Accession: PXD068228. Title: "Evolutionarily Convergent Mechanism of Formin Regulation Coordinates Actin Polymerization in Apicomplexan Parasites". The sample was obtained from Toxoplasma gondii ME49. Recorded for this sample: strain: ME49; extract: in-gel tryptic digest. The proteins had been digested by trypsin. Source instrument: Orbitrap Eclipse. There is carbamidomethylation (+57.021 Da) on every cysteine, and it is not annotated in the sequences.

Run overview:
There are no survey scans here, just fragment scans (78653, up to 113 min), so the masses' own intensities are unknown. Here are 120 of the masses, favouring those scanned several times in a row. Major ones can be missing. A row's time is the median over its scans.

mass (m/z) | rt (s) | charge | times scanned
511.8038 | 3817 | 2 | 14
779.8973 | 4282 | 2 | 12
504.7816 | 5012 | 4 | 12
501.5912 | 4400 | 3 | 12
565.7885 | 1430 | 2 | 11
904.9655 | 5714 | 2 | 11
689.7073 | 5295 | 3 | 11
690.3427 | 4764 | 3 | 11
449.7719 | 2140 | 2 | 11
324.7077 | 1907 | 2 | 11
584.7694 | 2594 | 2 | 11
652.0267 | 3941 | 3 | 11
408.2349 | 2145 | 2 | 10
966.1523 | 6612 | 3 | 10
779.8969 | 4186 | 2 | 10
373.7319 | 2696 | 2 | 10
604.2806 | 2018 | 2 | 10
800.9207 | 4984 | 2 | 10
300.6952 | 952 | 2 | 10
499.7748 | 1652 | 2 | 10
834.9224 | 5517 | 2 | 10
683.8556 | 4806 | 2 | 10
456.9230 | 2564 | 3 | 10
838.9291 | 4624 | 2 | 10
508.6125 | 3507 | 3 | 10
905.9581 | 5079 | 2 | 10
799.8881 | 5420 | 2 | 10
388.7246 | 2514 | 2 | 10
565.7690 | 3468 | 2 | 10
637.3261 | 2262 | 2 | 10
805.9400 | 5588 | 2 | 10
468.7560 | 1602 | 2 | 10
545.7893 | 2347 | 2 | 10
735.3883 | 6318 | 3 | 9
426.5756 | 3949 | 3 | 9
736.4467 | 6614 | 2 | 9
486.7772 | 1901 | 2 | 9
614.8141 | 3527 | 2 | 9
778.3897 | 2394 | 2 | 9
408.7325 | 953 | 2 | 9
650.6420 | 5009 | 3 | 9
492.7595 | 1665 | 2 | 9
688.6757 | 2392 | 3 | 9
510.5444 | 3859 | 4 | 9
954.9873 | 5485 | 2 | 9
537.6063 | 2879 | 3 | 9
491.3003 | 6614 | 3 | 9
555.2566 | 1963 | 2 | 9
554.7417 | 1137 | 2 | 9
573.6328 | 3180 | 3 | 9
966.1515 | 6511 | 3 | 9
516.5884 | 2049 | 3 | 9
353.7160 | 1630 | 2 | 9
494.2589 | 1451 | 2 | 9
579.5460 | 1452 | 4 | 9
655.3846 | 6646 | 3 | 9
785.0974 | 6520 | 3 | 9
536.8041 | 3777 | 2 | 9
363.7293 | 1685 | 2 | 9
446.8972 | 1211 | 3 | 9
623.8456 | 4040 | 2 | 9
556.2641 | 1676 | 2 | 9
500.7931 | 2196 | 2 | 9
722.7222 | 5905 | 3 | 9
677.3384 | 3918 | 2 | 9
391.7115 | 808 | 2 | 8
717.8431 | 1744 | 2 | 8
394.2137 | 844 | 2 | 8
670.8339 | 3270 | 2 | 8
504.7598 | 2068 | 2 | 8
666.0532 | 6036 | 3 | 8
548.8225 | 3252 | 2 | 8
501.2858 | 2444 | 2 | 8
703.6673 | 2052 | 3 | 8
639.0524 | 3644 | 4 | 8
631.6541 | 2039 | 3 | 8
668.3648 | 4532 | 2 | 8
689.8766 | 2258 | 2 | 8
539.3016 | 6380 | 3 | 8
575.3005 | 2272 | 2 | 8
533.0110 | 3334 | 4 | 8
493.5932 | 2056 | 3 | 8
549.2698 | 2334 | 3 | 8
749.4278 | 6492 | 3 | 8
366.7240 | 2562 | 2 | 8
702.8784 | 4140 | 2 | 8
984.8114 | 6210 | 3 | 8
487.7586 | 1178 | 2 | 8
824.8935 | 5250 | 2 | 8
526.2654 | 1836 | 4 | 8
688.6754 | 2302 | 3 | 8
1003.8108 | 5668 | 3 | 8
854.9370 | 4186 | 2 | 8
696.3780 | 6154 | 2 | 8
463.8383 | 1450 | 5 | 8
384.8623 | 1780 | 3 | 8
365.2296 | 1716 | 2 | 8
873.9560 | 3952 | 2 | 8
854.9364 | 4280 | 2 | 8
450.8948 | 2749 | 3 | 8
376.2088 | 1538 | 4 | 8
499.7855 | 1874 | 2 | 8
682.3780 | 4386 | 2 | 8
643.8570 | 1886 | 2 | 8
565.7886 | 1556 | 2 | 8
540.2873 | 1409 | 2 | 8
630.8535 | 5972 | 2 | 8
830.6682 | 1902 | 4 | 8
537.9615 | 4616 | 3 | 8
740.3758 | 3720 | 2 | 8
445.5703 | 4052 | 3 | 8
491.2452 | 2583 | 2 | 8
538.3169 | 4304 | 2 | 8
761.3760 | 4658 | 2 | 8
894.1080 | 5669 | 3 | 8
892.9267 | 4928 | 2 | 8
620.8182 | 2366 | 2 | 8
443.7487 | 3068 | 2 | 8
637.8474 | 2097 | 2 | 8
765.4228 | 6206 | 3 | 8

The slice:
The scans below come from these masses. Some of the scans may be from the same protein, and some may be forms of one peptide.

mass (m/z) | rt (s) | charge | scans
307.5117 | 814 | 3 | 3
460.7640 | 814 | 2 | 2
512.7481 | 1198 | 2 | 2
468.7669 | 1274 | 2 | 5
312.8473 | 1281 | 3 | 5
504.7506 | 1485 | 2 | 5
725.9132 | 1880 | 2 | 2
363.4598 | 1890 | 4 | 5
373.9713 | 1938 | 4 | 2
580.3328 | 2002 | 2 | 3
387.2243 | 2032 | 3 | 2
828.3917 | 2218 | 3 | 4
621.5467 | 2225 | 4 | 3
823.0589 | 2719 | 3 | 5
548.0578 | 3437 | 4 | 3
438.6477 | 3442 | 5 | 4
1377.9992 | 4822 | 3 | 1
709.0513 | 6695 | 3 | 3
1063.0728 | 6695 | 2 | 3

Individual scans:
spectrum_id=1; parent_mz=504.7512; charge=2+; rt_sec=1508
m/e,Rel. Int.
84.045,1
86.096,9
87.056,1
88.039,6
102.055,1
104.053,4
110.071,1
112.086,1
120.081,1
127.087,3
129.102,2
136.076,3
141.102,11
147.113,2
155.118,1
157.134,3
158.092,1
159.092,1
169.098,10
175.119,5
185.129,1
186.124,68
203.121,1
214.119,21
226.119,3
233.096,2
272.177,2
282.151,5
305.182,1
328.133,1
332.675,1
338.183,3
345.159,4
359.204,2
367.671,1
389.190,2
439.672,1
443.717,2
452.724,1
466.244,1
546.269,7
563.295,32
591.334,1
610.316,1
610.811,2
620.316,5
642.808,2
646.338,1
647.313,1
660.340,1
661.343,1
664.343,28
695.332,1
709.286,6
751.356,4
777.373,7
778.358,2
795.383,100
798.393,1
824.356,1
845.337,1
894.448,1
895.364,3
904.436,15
Sequence: NVMTPQYR
Match confidence: secure
From: Alveolin domain containing intermediate filament IMC4 (ALV4, A0A125YPZ0)
Annotated peaks: 175.119: y1; 338.183: y2; 466.244: y3; 563.295: y4; 282.151: y4^2+; 664.343: y5; 332.675: y5^2+; 795.383: y6; 894.448: y7; 214.119: b2; 345.159: b3; 158.092: y1-17; 546.269: y4-17; 646.338: y5-18; 647.313: y5-17; 777.373: y6-18; 778.358: y6-17; 389.190: y6-18^2+; 328.133: b3-17; 87.056: a1; 186.124: a2; 226.119: internal PQ; 233.096: internal MT; 84.045: immonium Q-17; 104.053: immonium M; 112.086: immonium R-17; 136.076: immonium Y

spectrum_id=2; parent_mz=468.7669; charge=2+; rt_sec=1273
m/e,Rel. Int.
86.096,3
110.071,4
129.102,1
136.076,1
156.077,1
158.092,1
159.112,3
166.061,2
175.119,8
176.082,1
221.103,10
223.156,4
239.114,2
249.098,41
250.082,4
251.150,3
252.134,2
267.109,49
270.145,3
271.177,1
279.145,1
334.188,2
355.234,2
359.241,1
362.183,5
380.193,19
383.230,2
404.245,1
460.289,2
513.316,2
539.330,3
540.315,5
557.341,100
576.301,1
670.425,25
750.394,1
Sequence: EHIPTALR
Match confidence: secure
From: Alveolin domain containing intermediate filament IMC4 (ALV4, A0A125YPZ0)
Annotated peaks: 175.119: y1; 359.241: y3; 460.289: y4; 557.341: y5; 670.425: y6; 404.245: y7^2+; 267.109: b2; 380.193: b3; 158.092: y1-17; 271.177: y2-17; 539.330: y5-18; 540.315: y5-17; 249.098: b2-18; 362.183: b3-18; 239.114: a2; 223.156: internal HI-28; 251.150: internal HI; 252.134: internal PTA-18; 270.145: internal PTA; 383.230: internal IPTA; 86.096: immonium L/I; 110.071: immonium H

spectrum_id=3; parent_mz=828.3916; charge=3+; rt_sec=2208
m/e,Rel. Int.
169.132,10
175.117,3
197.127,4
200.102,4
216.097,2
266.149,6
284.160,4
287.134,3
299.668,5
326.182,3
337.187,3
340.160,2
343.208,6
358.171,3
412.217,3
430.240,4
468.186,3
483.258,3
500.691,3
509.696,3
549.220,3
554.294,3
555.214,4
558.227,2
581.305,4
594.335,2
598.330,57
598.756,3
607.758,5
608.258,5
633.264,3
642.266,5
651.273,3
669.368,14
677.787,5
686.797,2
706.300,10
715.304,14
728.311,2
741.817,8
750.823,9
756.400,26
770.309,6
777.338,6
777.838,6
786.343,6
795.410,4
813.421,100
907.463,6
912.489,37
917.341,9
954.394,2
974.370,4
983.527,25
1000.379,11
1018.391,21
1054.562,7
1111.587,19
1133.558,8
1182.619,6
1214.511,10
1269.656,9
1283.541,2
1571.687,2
Sequence: SDQHSSGAM[+15.9949]TPVSAGAAVGSAPASPAR
Match confidence: secure
From: Alveolin domain containing intermediate filament IMC4 (ALV4, A0A125YPZ0)
Annotated peaks: 175.117: y1; 343.208: y3; 430.240: y4; 598.330: y6; 299.668: y6^2+; 669.368: y7; 756.400: y8; 813.421: y9; 912.489: y10; 983.527: y11; 1054.562: y12; 1111.587: y13; 1182.619: y14; 1269.656: y15; 468.186: b4; 555.214: b5; 770.309: b8; 917.341: b9; 1018.391: b10; 509.696: b10^2+; 558.227: b11^2+; 1214.511: b12; 607.758: b12^2+; 651.273: b13^2+; 686.797: b14^2+; 715.304: b15^2+; 750.823: b16^2+; 1571.687: b17; 786.343: b17^2+; 326.182: y3-17; 581.305: y6-17; 795.410: y9-18; 483.258: y11-18^2+; 954.394: b10-64; 1000.379: b10-18; 500.691: b10-18^2+; 549.220: b11-18^2+; 598.756: b12-18^2+; 1283.541: b13-18; 642.266: b13-18^2+; 677.787: b14-18^2+; 706.300: b15-18^2+; 741.817: b16-18^2+; 777.338: b17-18^2+; 777.838: b17-17^2+; 169.132: internal PV-28; 197.127: internal PV; 200.102: internal AGA; 216.097: internal SGA; 266.149: internal PVS-18; 284.160: internal PVS; 287.134: internal SAGA; 412.217: internal PVSAG; 608.258: b12^2+ isotope

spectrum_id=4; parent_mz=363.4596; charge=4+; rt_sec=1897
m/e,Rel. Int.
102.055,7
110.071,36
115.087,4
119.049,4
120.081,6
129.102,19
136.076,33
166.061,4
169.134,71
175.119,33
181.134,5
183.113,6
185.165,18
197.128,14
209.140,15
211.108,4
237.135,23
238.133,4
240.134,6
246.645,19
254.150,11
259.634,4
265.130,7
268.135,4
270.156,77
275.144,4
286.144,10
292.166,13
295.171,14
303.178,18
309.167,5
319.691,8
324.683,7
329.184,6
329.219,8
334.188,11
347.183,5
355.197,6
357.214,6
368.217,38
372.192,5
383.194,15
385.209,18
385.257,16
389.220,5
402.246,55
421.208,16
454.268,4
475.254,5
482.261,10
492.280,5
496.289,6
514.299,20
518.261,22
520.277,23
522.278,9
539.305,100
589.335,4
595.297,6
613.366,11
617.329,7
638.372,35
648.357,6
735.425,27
Sequence: YKEVPVPVHVQR
Match confidence: secure
From: Alveolin domain containing intermediate filament IMC4 (ALV4, A0A125YPZ0)
Annotated peaks: 175.119: y1; 303.178: y2; 402.246: y3; 539.305: y4; 270.156: y4^2+; 638.372: y5; 319.691: y5^2+; 735.425: y6; 368.217: y6^2+; 292.166: b2; 421.208: b3; 211.108: b3^2+; 520.277: b4; 617.329: b5; 309.167: b5^2+; 522.278: y4-17; 492.280: a4; 589.335: a5; 169.134: internal VP-28; 197.128: internal VP; 209.140: internal VH-28; 237.135: internal VH; 334.188: internal PVH; 357.214: internal KEV; 454.268: internal KEVP; 102.055: immonium E; 110.071: immonium H; 136.076: immonium Y

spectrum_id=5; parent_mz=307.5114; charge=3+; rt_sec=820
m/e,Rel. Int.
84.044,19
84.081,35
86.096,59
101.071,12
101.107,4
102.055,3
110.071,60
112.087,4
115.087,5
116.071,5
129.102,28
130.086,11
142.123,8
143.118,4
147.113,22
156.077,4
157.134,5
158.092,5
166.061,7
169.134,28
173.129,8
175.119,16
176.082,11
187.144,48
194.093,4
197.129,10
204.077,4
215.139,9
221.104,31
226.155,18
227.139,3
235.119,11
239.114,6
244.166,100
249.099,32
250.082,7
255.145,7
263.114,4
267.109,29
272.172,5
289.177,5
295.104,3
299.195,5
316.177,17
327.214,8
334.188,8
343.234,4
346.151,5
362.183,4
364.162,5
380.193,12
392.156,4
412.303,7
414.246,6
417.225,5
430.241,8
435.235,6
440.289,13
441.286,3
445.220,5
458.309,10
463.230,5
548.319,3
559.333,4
Sequence: TIEHPVPK
Match confidence: secure
From: Alveolin domain containing intermediate filament IMC4 (ALV4, A0A125YPZ0)
Annotated peaks: 147.113: y1; 244.166: y2; 343.234: y3; 440.289: y4; 289.177: y5^2+; 215.139: b2; 129.102: y1-18; 130.086: y1-17; 226.155: y2-18; 227.139: y2-17; 197.129: b2-18; 463.230: b4-18; 187.144: a2; 235.119: internal HP; 239.114: internal EH-28; 249.099: internal EH-18; 267.109: internal EH; 334.188: internal HPV; 346.151: internal EHP-18; 362.183: internal IEH-18; 364.162: internal EHP; 380.193: internal IEH; 84.044: immonium E-18; 84.081: immonium K-17; 86.096: immonium L/I; 101.107: immonium K; 102.055: immonium E; 110.071: immonium H

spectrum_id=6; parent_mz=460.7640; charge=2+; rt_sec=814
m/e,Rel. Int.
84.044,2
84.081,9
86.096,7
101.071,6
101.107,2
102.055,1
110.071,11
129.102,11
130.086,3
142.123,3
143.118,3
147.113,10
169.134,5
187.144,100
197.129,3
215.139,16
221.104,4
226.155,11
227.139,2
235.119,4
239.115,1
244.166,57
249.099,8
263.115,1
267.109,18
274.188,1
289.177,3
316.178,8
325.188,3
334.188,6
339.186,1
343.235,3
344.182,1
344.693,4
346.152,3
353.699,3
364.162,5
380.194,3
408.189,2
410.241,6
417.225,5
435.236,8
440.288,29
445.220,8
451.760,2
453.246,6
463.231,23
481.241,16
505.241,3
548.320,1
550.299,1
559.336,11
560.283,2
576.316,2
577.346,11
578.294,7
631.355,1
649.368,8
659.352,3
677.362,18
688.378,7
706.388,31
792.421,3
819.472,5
The same neutral mass as scan 5, in a different charge state and at about the same time. Shared peaks include that scan's b2, y1, y2, y3, y4 and y5^2+.
Sequence: TIEHPVPK
Match confidence: secure
From: Alveolin domain containing intermediate filament IMC4 (ALV4, A0A125YPZ0)
Annotated peaks: 147.113: y1; 244.166: y2; 343.235: y3; 440.288: y4; 577.346: y5; 289.177: y5^2+; 706.388: y6; 353.699: y6^2+; 819.472: y7; 410.241: y7^2+; 215.139: b2; 344.182: b3; 481.241: b4; 578.294: b5; 677.362: b6; 339.186: b6^2+; 129.102: y1-18; 130.086: y1-17; 226.155: y2-18; 227.139: y2-17; 688.378: y6-18; 344.693: y6-18^2+; 197.129: b2-18; 463.231: b4-18; 560.283: b5-18; 659.352: b6-18; 187.144: a2; 453.246: a4; 550.299: a5; 649.368: a6; 451.760: precursor-18^2+; 235.119: internal HP; 239.115: internal EH-28; 249.099: internal EH-18; 267.109: internal EH; 334.188: internal HPV; 346.152: internal EHP-18; 364.162: internal EHP; 380.194: internal IEH; 84.044: immonium E-18; 84.081: immonium K-17; 86.096: immonium L/I; 101.107: immonium K; 102.055: immonium E; 110.071: immonium H

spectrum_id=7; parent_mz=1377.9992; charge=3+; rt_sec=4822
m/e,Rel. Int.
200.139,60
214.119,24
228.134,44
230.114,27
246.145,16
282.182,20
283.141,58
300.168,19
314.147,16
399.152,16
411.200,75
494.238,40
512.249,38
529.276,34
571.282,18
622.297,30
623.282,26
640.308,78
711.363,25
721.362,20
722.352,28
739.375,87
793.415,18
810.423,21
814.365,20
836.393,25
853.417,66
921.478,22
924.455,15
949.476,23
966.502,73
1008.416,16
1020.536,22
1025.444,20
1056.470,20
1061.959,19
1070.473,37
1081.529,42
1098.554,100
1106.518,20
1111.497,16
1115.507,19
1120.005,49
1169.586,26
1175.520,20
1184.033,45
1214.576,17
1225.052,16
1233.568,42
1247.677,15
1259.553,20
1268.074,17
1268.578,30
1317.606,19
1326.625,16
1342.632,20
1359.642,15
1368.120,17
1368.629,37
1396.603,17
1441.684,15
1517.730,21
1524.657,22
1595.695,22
Sequence: GPEDNQGQQAPHHQAGGEGPFVQVSVTPLAPGQQTQVNIN
Match confidence: probable
From: Alveolin domain containing intermediate filament IMC4 (ALV4, A0A125YPZ0)
Annotated peaks: 246.145: y2; 1098.554: y10; 1169.586: y11; 399.152: b4; 1025.444: b10; 1259.553: b12; 1396.603: b13; 1524.657: b14; 1595.695: b15; 1070.473: b21^2+; 1120.005: b22^2+; 1184.033: b23^2+; 1233.568: b24^2+; 1326.625: b26^2+; 1517.730: b30^2+; 228.134: y2-18; 1081.529: y10-17; 1008.416: b10-17; 1061.959: b21-17^2+; 1111.497: b22-17^2+; 1175.520: b23-17^2+; 1225.052: b24-17^2+; 1268.074: b25-18^2+; 1268.578: b25-17^2+; 1317.606: b26-18^2+; 1368.120: b27-18^2+; 1368.629: b27-17^2+; 282.182: internal PLA; 283.141: internal PGQ; 314.147: internal QGQ; 411.200: internal PGQQ; 512.249: internal PGQQT; 640.308: internal PGQQTQ

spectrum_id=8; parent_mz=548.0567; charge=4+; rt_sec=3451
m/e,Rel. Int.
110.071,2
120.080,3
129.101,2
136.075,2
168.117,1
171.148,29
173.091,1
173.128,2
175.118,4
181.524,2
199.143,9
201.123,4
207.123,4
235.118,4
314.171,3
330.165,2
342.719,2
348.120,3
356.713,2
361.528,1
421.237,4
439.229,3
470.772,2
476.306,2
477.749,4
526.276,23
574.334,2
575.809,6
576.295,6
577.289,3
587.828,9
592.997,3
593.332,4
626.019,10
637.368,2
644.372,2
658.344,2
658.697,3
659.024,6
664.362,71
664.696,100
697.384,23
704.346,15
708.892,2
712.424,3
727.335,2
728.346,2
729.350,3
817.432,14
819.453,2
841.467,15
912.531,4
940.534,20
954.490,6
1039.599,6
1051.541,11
Sequence: VVDVEK[+42.0470]VVEVPHIQHTYR
Match confidence: probable
From: Alveolin domain containing intermediate filament IMC4 (ALV4, A0A125YPZ0)
Annotated peaks: 175.118: y1; 439.229: y3; 704.346: y5; 817.432: y6; 954.490: y7; 477.749: y7^2+; 1051.541: y8; 526.276: y8^2+; 575.809: y9^2+; 592.997: y14^3+; 626.019: y15^3+; 664.362: y16^3+; 697.384: y17^3+; 199.143: b2; 314.171: b3; 712.424: b6; 356.713: b6^2+; 1039.599: b9; 171.148: a2; 207.123: internal PH-28; 235.118: internal PH; 110.071: immonium H; 136.075: immonium Y; 593.332: y14^3+ isotope; 664.696: y16^3+ isotope

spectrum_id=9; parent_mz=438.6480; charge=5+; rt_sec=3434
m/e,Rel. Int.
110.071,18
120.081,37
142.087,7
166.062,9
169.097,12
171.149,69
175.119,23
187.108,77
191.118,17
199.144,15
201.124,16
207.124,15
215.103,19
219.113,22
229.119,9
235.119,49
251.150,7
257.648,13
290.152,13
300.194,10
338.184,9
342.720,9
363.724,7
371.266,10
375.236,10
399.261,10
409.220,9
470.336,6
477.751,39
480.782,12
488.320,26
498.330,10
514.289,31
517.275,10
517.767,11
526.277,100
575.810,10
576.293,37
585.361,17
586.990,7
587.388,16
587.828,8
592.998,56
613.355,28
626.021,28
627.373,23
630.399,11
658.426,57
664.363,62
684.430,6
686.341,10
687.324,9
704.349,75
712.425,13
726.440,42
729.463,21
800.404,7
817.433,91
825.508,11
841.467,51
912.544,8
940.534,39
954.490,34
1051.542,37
Same neutral mass as scan 8, in a different charge state and at about the same time. Shared peaks include scan 8's y7, y7^2+, y8, y8^2+, y9^2+, y14^3+, y15^3+ and y16^3+.
Sequence: VVDVEK[+42.0470]VVEVPHIQHTYR
Match confidence: probable
From: Alveolin domain containing intermediate filament IMC4 (ALV4, A0A125YPZ0)
Annotated peaks: 175.119: y1; 338.184: y2; 576.293: y4; 704.349: y5; 817.433: y6; 409.220: y6^2+; 954.490: y7; 477.751: y7^2+; 1051.542: y8; 526.277: y8^2+; 575.810: y9^2+; 592.998: y14^3+; 626.021: y15^3+; 664.363: y16^3+; 199.144: b2; 712.425: b6; 686.341: y5-18; 687.324: y5-17; 800.404: y6-17; 517.275: y8-18^2+; 517.767: y8-17^2+; 171.149: a2; 684.430: a6; 187.108: internal VD-28; 201.124: internal VE-28; 207.124: internal PH-28; 215.103: internal VD; 229.119: internal VE; 235.119: internal PH; 251.150: internal HI; 300.194: internal EK[+42.0470]; 399.261: internal VEK[+42.0470]; 498.330: internal VEK[+42.0470]V; 514.289: internal DVEK[+42.0470]; 110.071: immonium H

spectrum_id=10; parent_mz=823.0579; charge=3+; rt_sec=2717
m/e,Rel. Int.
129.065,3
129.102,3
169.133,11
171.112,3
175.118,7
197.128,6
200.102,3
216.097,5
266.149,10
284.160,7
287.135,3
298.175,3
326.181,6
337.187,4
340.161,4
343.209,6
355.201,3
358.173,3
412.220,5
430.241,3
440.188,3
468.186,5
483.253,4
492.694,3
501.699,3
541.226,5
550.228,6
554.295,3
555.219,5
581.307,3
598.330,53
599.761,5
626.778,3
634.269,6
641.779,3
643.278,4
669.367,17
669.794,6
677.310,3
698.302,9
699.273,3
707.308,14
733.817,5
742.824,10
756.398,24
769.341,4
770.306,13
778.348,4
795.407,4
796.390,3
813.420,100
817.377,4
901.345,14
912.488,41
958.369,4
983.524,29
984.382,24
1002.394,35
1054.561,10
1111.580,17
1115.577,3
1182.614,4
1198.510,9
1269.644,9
Relative to scan 3, the neutral mass is about 16.00 Da lighter. Recurring here: that scan's y8, y9, y10, y11, y12, y13, y14 and y15. Shifted by that mass, divided by the ion's charge: that scan's b9 to 901.345, b10 to 1002.394, b10^2+ to 501.699, b11^2+ to 550.228, b12 to 1198.510.
Sequence: SDQHSSGAMTPVSAGAAVGSAPASPAR
Match confidence: secure
From: Alveolin domain containing intermediate filament IMC4 (ALV4, A0A125YPZ0)
Annotated peaks: 175.118: y1; 343.209: y3; 430.241: y4; 598.330: y6; 669.367: y7; 756.398: y8; 813.420: y9; 912.488: y10; 983.524: y11; 1054.561: y12; 1111.580: y13; 1182.614: y14; 1269.644: y15; 468.186: b4; 555.219: b5; 699.273: b7; 770.306: b8; 901.345: b9; 1002.394: b10; 501.699: b10^2+; 550.228: b11^2+; 1198.510: b12; 599.761: b12^2+; 643.278: b13^2+; 707.308: b15^2+; 742.824: b16^2+; 778.348: b17^2+; 326.181: y3-17; 581.307: y6-17; 795.407: y9-18; 796.390: y9-17; 984.382: b10-18; 492.694: b10-18^2+; 541.226: b11-18^2+; 634.269: b13-18^2+; 669.794: b14-18^2+; 698.302: b15-18^2+; 733.817: b16-18^2+; 769.341: b17-18^2+; 440.188: a4; 817.377: precursor-17^3+; 129.065: internal GA; 169.133: internal PV-28; 171.112: internal AV; 197.128: internal PV; 200.102: internal AGA; 216.097: internal SGA; 266.149: internal PVS-18; 284.160: internal PVS; 287.135: internal SAGA; 298.175: internal TPV; 412.220: internal PVSAG; 483.253: internal PVSAGA

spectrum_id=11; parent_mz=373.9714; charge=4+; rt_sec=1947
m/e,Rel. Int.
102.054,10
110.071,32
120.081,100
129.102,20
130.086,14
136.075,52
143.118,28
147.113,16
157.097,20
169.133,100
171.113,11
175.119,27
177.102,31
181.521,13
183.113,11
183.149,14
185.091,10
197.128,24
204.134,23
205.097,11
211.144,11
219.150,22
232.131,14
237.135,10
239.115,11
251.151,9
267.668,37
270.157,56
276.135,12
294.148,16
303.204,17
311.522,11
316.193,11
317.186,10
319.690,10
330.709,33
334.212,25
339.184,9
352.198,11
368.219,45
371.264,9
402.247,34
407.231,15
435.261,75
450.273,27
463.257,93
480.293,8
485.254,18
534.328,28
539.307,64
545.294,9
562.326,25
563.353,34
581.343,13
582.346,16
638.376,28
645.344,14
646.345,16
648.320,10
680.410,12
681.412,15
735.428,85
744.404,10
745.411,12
Compared with scan 4, the neutral mass is about 42.05 Da heavier. The peaks in common include scan 4's y1, y3, y4, y4^2+, y5, y5^2+, y6 and y6^2+. Shifted by that mass, divided by the ion's charge: that scan's b2 to 334.212, b3 to 463.257, b3^2+ to 232.131, b4 to 562.326.
Sequence: YK[+42.0470]EVPVPVHVQR
Match confidence: probable
From: Alveolin domain containing intermediate filament IMC4 (ALV4, A0A125YPZ0)
Annotated peaks: 175.119: y1; 402.247: y3; 539.307: y4; 270.157: y4^2+; 638.376: y5; 319.690: y5^2+; 735.428: y6; 368.219: y6^2+; 334.212: b2; 463.257: b3; 232.131: b3^2+; 562.326: b4; 317.186: b2-17; 545.294: b4-17; 435.261: a3; 534.328: a4; 169.133: internal VP-28; 197.128: internal VP; 237.135: internal VH; 102.054: immonium E; 110.071: immonium H; 136.075: immonium Y

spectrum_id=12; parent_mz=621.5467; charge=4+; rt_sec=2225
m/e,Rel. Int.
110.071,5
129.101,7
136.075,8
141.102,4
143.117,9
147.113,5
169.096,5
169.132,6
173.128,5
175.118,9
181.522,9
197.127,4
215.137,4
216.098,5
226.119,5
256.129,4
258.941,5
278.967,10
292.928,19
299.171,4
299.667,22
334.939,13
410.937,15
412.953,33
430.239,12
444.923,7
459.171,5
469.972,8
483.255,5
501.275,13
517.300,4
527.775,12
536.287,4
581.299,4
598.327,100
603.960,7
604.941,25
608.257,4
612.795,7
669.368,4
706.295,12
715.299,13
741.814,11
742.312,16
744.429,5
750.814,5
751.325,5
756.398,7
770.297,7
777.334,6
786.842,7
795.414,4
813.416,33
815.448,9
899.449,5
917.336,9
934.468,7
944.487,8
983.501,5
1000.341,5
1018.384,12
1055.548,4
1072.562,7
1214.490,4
The same neutral mass as scan 3, in a different charge state and at about the same time. Recurring here: scan 3's b16^2+, y1, y4, y6, y6^2+, y7, y8 and y9.
Sequence: SDQHSSGAM[+15.9949]TPVSAGAAVGSAPASPAR
Match confidence: secure
From: Alveolin domain containing intermediate filament IMC4 (ALV4, A0A125YPZ0)
Annotated peaks: 175.118: y1; 430.239: y4; 501.275: y5; 598.327: y6; 299.667: y6^2+; 669.368: y7; 756.398: y8; 813.416: y9; 770.297: b8; 917.336: b9; 459.171: b9^2+; 1018.384: b10; 715.299: b15^2+; 750.814: b16^2+; 581.299: y6-17; 483.255: y11-18^2+; 706.295: b15-18^2+; 741.814: b16-18^2+; 742.312: b16-17^2+; 777.334: b17-18^2+; 141.102: internal AP-28; 169.096: internal AP; 169.132: internal PV-28; 197.127: internal PV; 216.098: internal SGA; 256.129: internal SAP; 299.171: internal GAAV; 110.071: immonium H

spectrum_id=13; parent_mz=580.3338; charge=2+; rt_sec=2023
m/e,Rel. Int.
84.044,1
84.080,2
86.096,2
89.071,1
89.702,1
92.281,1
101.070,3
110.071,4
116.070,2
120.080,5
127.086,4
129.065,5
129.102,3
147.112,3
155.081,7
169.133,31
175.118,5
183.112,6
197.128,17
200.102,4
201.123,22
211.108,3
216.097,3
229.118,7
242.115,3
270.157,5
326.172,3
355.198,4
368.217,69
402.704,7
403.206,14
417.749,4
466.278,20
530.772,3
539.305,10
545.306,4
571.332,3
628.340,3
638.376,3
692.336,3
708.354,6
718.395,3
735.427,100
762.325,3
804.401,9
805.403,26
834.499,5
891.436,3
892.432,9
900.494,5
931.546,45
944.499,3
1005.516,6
Compared with scan 4, this peptide measures about 291.16 Da lighter. The peaks in common include scan 4's y1, y4, y5, y6 and y6^2+. Shifted by that mass: scan 4's b4 to 229.118 (b2 here), b5 to 326.172 (b3 here).
Sequence: EVPVPVHVQR
Match confidence: secure
From: Alveolin domain containing intermediate filament IMC4 (ALV4, A0A125YPZ0)
Annotated peaks: 175.118: y1; 539.305: y4; 638.376: y5; 735.427: y6; 368.217: y6^2+; 834.499: y7; 417.749: y7^2+; 931.546: y8; 466.278: y8^2+; 229.118: b2; 326.172: b3; 718.395: y6-17; 211.108: b2-18; 201.123: a2; 571.332: precursor-18^2+; 169.133: internal VP-28; 197.128: internal VP; 84.044: immonium E-18; 101.070: immonium Q; 110.071: immonium H

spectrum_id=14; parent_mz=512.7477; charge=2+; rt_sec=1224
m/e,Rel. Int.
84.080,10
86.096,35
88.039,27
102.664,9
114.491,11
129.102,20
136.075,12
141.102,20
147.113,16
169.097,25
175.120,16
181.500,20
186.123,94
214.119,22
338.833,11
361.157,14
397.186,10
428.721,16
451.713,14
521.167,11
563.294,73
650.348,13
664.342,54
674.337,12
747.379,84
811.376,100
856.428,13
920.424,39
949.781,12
Against scan 1, the neutral mass is about 15.99 Da heavier. Recurring here: scan 1's b2, y1, y4 and y5. Moved by the same mass: scan 1's b3 to 361.157, y6 to 811.376.
Sequence: NVM[+15.9949]TPQYR
Match confidence: secure
From: Alveolin domain containing intermediate filament IMC4 (ALV4, A0A125YPZ0)
Annotated peaks: 175.120: y1; 563.294: y4; 664.342: y5; 811.376: y6; 214.119: b2; 361.157: b3; 747.379: y6-64; 397.186: y6-18^2+; 186.123: a2; 136.075: immonium Y

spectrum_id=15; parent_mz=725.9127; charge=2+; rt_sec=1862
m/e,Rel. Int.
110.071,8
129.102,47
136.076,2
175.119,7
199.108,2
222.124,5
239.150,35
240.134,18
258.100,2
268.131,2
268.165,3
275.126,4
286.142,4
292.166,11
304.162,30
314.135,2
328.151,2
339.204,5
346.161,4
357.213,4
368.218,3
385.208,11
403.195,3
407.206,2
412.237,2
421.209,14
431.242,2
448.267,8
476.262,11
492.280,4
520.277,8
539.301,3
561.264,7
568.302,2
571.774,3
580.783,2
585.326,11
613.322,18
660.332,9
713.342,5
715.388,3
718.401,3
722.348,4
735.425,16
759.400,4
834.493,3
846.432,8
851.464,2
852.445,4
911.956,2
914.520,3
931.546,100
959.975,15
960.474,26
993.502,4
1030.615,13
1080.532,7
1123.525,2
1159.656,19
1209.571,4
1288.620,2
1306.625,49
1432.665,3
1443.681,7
Same neutral mass as scan 4, in a different charge state. Recurring here: that scan's b2, b3, b4, y1, y4, y6 and y6^2+.
Sequence: YKEVPVPVHVQR
Match confidence: secure
From: Alveolin domain containing intermediate filament IMC4 (ALV4, A0A125YPZ0)
Annotated peaks: 175.119: y1; 539.301: y4; 735.425: y6; 368.218: y6^2+; 834.493: y7; 931.546: y8; 1030.615: y9; 1159.656: y10; 292.166: b2; 421.209: b3; 520.277: b4; 718.401: y6-17; 914.520: y8-17; 403.195: b3-18; 492.280: a4; 339.204: internal KEV-18; 357.213: internal KEV; 110.071: immonium H; 136.076: immonium Y

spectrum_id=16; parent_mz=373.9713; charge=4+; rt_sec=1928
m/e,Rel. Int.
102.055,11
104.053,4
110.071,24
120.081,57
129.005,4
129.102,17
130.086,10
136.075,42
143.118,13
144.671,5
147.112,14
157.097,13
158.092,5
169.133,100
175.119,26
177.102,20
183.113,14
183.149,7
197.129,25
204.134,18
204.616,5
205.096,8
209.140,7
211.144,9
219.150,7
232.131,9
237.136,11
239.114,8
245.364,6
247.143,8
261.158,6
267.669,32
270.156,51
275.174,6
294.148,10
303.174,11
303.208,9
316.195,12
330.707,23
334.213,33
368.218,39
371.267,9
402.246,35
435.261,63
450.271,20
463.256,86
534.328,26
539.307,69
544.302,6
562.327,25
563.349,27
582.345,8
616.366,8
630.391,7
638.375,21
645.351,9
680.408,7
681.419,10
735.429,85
Same precursor as scan 11 and at about the same time. Shared peaks include that scan's b4, y1, y3, y4, y4^2+, y5, y6 and y6^2+.
Sequence: YK[+42.0470]EVPVPVHVQR
Match confidence: probable
From: Alveolin domain containing intermediate filament IMC4 (ALV4, A0A125YPZ0)
Annotated peaks: 175.119: y1; 303.174: y2; 402.246: y3; 539.307: y4; 270.156: y4^2+; 638.375: y5; 735.429: y6; 368.218: y6^2+; 334.213: b2; 463.256: b3; 232.131: b3^2+; 562.327: b4; 158.092: y1-17; 435.261: a3; 534.328: a4; 169.133: internal VP-28; 197.129: internal VP; 209.140: internal VH-28; 237.136: internal VH; 102.055: immonium E; 110.071: immonium H; 136.075: immonium Y

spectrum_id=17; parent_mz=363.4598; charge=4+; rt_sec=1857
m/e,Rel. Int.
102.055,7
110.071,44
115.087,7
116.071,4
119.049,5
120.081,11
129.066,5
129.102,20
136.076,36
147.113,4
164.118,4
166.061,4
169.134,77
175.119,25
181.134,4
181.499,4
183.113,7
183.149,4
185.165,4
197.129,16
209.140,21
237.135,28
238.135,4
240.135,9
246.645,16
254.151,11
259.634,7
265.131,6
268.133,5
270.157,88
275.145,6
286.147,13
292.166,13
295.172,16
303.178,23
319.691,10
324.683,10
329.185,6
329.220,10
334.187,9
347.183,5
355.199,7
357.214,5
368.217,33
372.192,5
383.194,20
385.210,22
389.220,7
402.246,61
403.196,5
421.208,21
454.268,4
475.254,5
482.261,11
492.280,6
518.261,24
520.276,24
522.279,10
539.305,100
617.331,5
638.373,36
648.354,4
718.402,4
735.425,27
Same neutral mass as scan 15, at another charge and at about the same time. Recurring here: that scan's b2, b3, b4, y1, y4, y6 and y6^2+.
Sequence: YKEVPVPVHVQR
Match confidence: secure
From: Alveolin domain containing intermediate filament IMC4 (ALV4, A0A125YPZ0)
Annotated peaks: 175.119: y1; 303.178: y2; 402.246: y3; 539.305: y4; 270.157: y4^2+; 638.373: y5; 319.691: y5^2+; 735.425: y6; 368.217: y6^2+; 292.166: b2; 421.208: b3; 520.276: b4; 617.331: b5; 522.279: y4-17; 718.402: y6-17; 403.196: b3-18; 492.280: a4; 169.134: internal VP-28; 197.129: internal VP; 209.140: internal VH-28; 237.135: internal VH; 334.187: internal PVH; 357.214: internal KEV; 454.268: internal KEVP; 102.055: immonium E; 110.071: immonium H; 136.076: immonium Y

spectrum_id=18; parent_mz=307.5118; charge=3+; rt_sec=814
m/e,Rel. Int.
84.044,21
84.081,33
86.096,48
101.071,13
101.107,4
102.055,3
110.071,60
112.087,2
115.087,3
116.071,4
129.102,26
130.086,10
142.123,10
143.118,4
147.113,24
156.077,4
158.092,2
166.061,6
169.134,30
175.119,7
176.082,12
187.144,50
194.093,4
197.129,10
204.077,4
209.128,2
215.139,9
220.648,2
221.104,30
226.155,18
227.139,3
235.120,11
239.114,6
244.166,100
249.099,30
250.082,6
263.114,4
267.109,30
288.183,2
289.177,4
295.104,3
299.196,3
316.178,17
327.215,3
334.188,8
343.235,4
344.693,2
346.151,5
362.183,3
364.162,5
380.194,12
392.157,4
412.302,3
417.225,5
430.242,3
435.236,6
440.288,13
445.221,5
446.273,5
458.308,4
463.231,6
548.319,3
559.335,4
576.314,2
Same neutral mass as scan 6, at another charge and at about the same time. Shared peaks include scan 6's b2, y1, y2, y3, y4 and y5^2+.
Sequence: TIEHPVPK
Match confidence: secure
From: Alveolin domain containing intermediate filament IMC4 (ALV4, A0A125YPZ0)
Annotated peaks: 147.113: y1; 244.166: y2; 343.235: y3; 440.288: y4; 220.648: y4^2+; 289.177: y5^2+; 215.139: b2; 129.102: y1-18; 130.086: y1-17; 226.155: y2-18; 227.139: y2-17; 344.693: y6-18^2+; 197.129: b2-18; 463.231: b4-18; 187.144: a2; 235.120: internal HP; 239.114: internal EH-28; 249.099: internal EH-18; 267.109: internal EH; 334.188: internal HPV; 346.151: internal EHP-18; 362.183: internal IEH-18; 364.162: internal EHP; 380.194: internal IEH; 84.044: immonium E-18; 84.081: immonium K-17; 86.096: immonium L/I; 101.107: immonium K; 102.055: immonium E; 110.071: immonium H

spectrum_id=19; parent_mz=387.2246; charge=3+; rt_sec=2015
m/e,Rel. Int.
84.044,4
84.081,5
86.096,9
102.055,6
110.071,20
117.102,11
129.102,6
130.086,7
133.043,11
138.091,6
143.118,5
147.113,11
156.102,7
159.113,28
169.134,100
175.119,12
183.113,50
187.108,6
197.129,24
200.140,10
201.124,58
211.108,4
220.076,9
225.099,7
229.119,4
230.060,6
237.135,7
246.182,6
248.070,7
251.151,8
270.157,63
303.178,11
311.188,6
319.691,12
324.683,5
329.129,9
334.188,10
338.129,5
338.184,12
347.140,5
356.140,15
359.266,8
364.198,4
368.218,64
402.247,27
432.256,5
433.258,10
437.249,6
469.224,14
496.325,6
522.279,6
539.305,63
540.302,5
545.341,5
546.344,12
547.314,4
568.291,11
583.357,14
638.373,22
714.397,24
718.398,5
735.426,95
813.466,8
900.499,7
Same neutral mass as scan 13, in a different charge state and at about the same time. The peaks in common include that scan's b2, y1, y4, y5, y6 and y6^2+.
Sequence: EVPVPVHVQR
Match confidence: secure
From: Alveolin domain containing intermediate filament IMC4 (ALV4, A0A125YPZ0)
Annotated peaks: 175.119: y1; 303.178: y2; 402.247: y3; 539.305: y4; 270.157: y4^2+; 638.373: y5; 319.691: y5^2+; 735.426: y6; 368.218: y6^2+; 311.188: y8^3+; 229.119: b2; 522.279: y4-17; 718.398: y6-17; 211.108: b2-18; 102.055: a1; 201.124: a2; 169.134: internal VP-28; 197.129: internal VP; 237.135: internal VH; 334.188: internal PVH; 433.258: internal VPVH; 84.044: immonium E-18; 110.071: immonium H
Another precursor seems to contribute: VCSVMSHLVK, 3+, precursor 387.20. Ions: 147.113: y1; 246.182: y2; 347.140: b3; 359.266: y3; 496.325: y4; 583.357: y5; 714.397: y6; 813.466: y7; 900.499: y8

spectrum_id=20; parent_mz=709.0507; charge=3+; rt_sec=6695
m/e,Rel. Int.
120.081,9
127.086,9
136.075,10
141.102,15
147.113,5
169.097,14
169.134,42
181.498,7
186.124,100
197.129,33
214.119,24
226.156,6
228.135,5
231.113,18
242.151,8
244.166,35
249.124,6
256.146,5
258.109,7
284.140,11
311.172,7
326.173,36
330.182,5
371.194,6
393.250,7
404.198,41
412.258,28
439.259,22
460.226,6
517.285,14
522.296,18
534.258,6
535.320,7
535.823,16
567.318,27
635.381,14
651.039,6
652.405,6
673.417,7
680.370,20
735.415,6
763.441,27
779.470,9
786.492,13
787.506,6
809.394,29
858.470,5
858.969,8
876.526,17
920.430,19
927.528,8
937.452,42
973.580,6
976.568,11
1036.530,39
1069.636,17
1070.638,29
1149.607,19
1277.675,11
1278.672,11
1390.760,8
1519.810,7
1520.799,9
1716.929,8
Sequence: NVPVPVELQIVQEYLCPK
Match confidence: secure
From: Alveolin domain containing intermediate filament IMC4 (ALV4, A0A125YPZ0)
Annotated peaks: 147.113: y1; 244.166: y2; 404.198: y3; 517.285: y4; 809.394: y6; 937.452: y7; 1036.530: y8; 1149.607: y9; 1277.675: y10; 1390.760: y11; 1519.810: y12; 858.470: y14^2+; 214.119: b2; 311.172: b3; 735.415: b7; 976.568: b9; 226.156: y2-18; 920.430: y7-17; 460.226: y7-18^2+; 186.124: a2; 169.134: internal VP-28; 197.129: internal VP; 228.135: internal VQ; 242.151: internal LQ; 258.109: internal QE; 326.173: internal PVE; 371.194: internal ELQ; 393.250: internal VPVP; 439.259: internal PVEL; 522.296: internal PVPVE; 534.258: internal QEYL; 567.318: internal PVELQ; 635.381: internal PVPVEL; 136.075: immonium Y; 858.969: y14^2+ isotope; 1278.672: y10 isotope

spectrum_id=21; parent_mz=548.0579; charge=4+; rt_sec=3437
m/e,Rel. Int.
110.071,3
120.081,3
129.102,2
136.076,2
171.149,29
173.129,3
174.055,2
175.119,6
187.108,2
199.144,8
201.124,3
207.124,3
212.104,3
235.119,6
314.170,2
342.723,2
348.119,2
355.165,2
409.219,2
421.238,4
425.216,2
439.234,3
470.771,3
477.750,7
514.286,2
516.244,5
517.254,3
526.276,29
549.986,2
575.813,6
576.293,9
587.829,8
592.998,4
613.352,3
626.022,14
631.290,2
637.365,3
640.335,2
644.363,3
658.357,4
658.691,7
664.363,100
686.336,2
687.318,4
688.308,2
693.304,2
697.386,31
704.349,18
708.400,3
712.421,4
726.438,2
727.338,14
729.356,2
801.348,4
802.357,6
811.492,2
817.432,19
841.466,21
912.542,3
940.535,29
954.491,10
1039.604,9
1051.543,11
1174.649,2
Same neutral mass as scan 9, in a different charge state and at about the same time. The peaks in common include scan 9's y7, y7^2+, y8, y8^2+, y9^2+, y14^3+, y15^3+ and y16^3+.
Sequence: VVDVEK[+42.0470]VVEVPHIQHTYR
Match confidence: probable
From: Alveolin domain containing intermediate filament IMC4 (ALV4, A0A125YPZ0)
Annotated peaks: 175.119: y1; 439.234: y3; 576.293: y4; 704.349: y5; 817.432: y6; 409.219: y6^2+; 954.491: y7; 477.750: y7^2+; 1051.543: y8; 526.276: y8^2+; 575.813: y9^2+; 640.335: y10^2+; 549.986: y13^3+; 592.998: y14^3+; 626.022: y15^3+; 664.363: y16^3+; 697.386: y17^3+; 199.144: b2; 314.170: b3; 712.421: b6; 811.492: b7; 1039.604: b9; 686.336: y5-18; 687.318: y5-17; 171.149: a2; 207.124: internal PH-28; 235.119: internal PH; 514.286: internal DVEK[+42.0470]; 110.071: immonium H; 136.076: immonium Y

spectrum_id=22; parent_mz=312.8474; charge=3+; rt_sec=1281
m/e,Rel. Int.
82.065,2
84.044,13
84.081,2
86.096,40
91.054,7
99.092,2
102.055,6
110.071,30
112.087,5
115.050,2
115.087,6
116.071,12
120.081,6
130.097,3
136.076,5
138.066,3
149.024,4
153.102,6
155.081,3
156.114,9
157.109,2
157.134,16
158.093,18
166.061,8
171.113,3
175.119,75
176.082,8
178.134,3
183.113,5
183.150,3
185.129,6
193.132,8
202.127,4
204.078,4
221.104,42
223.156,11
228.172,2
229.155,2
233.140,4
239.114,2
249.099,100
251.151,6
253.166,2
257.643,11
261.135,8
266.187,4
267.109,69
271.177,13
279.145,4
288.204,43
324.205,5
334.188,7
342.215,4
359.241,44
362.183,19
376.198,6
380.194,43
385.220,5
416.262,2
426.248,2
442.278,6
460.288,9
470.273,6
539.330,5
Same neutral mass as scan 2, at another charge and at about the same time. The peaks in common include scan 2's b2, b3, y1, y3 and y4.
Sequence: EHIPTALR
Match confidence: secure
From: Alveolin domain containing intermediate filament IMC4 (ALV4, A0A125YPZ0)
Annotated peaks: 175.119: y1; 288.204: y2; 359.241: y3; 460.288: y4; 267.109: b2; 380.194: b3; 157.109: y1-18; 158.093: y1-17; 271.177: y2-17; 342.215: y3-17; 442.278: y4-18; 539.330: y5-18; 249.099: b2-18; 362.183: b3-18; 102.055: a1; 239.114: a2; 157.134: internal AL-28; 185.129: internal AL; 223.156: internal HI-28; 251.151: internal HI; 84.044: immonium E-18; 86.096: immonium L/I; 110.071: immonium H; 112.087: immonium R-17

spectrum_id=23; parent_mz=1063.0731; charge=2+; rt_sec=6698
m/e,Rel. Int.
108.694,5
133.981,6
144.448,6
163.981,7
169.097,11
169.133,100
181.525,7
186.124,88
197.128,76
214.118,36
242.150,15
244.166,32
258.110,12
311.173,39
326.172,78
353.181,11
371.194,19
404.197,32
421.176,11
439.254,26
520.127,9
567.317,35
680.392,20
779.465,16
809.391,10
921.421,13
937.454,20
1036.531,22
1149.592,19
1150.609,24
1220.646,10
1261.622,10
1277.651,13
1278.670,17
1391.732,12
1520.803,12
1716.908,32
The same neutral mass as scan 20, at another charge and at about the same time. Shared peaks include scan 20's b3, y2, y3, y6, y7, y8, y9 and y10.
Sequence: NVPVPVELQIVQEYLCPK
Match confidence: secure
From: Alveolin domain containing intermediate filament IMC4 (ALV4, A0A125YPZ0)
Annotated peaks: 244.166: y2; 404.197: y3; 809.391: y6; 937.454: y7; 1036.531: y8; 1149.592: y9; 1277.651: y10; 214.118: b2; 311.173: b3; 186.124: a2; 326.172: internal PVE; 353.181: internal ELQ-18; 371.194: internal ELQ; 421.176: internal QEY; 439.254: internal PVEL; 567.317: internal PVELQ

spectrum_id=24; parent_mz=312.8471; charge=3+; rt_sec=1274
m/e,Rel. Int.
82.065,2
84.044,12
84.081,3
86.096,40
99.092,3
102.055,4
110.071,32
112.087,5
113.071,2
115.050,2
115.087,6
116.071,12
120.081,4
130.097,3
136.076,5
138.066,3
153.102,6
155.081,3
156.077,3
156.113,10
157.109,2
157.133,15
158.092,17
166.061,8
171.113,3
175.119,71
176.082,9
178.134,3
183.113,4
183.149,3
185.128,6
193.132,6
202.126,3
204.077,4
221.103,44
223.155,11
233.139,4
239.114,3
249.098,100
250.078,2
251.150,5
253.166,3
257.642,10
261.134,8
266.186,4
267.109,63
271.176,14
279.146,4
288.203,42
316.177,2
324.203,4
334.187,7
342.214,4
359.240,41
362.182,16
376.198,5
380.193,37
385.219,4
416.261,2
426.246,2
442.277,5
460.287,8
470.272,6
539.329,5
The same neutral mass as scan 2, at another charge and at about the same time. The peaks in common include that scan's b2, b3, y1, y3 and y4.
Sequence: EHIPTALR
Match confidence: secure
From: Alveolin domain containing intermediate filament IMC4 (ALV4, A0A125YPZ0)
Annotated peaks: 175.119: y1; 288.203: y2; 359.240: y3; 460.287: y4; 267.109: b2; 380.193: b3; 157.109: y1-18; 158.092: y1-17; 271.176: y2-17; 342.214: y3-17; 442.277: y4-18; 539.329: y5-18; 249.098: b2-18; 362.182: b3-18; 102.055: a1; 239.114: a2; 157.133: internal AL-28; 185.128: internal AL; 223.155: internal HI-28; 251.150: internal HI; 84.044: immonium E-18; 86.096: immonium L/I; 110.071: immonium H; 112.087: immonium R-17

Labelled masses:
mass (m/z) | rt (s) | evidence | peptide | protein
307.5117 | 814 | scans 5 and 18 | TIEHPVPK | ALV4
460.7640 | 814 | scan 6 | TIEHPVPK | ALV4
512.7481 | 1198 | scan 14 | NVM[+15.9949]TPQYR | ALV4
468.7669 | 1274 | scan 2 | EHIPTALR | ALV4
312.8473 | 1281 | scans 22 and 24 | EHIPTALR | ALV4
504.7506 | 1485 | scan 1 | NVMTPQYR | ALV4
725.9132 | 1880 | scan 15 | YKEVPVPVHVQR | ALV4
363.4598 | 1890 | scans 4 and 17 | YKEVPVPVHVQR | ALV4
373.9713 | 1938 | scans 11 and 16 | YK[+42.0470]EVPVPVHVQR | ALV4
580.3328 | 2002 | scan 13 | EVPVPVHVQR | ALV4
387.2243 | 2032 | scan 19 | EVPVPVHVQR | ALV4
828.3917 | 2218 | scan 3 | SDQHSSGAM[+15.9949]TPVSAGAAVGSAPASPAR | ALV4
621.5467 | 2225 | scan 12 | SDQHSSGAM[+15.9949]TPVSAGAAVGSAPASPAR | ALV4
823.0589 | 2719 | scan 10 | SDQHSSGAMTPVSAGAAVGSAPASPAR | ALV4
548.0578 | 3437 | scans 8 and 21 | VVDVEK[+42.0470]VVEVPHIQHTYR | ALV4
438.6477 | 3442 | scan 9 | VVDVEK[+42.0470]VVEVPHIQHTYR | ALV4
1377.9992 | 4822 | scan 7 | GPEDNQGQQAPHHQAGGEGPFVQVSVTPLAPGQQTQVNIN | ALV4
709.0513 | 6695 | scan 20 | NVPVPVELQIVQEYLCPK | ALV4
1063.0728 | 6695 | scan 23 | NVPVPVELQIVQEYLCPK | ALV4

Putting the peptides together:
- Scans 1, 2, 3, 4, 5, 6, 7, 8, 9, 10, 11, 12, 13, 14, 15, 16, 17, 18, 19, 20, 21, 22, 23 and 24: 9 peptides of Alveolin domain containing intermediate filament IMC4 (ALV4, A0A125YPZ0). These scans cover residues 200-225, 250-267, 272-291 and 378-452 of its 452 residues.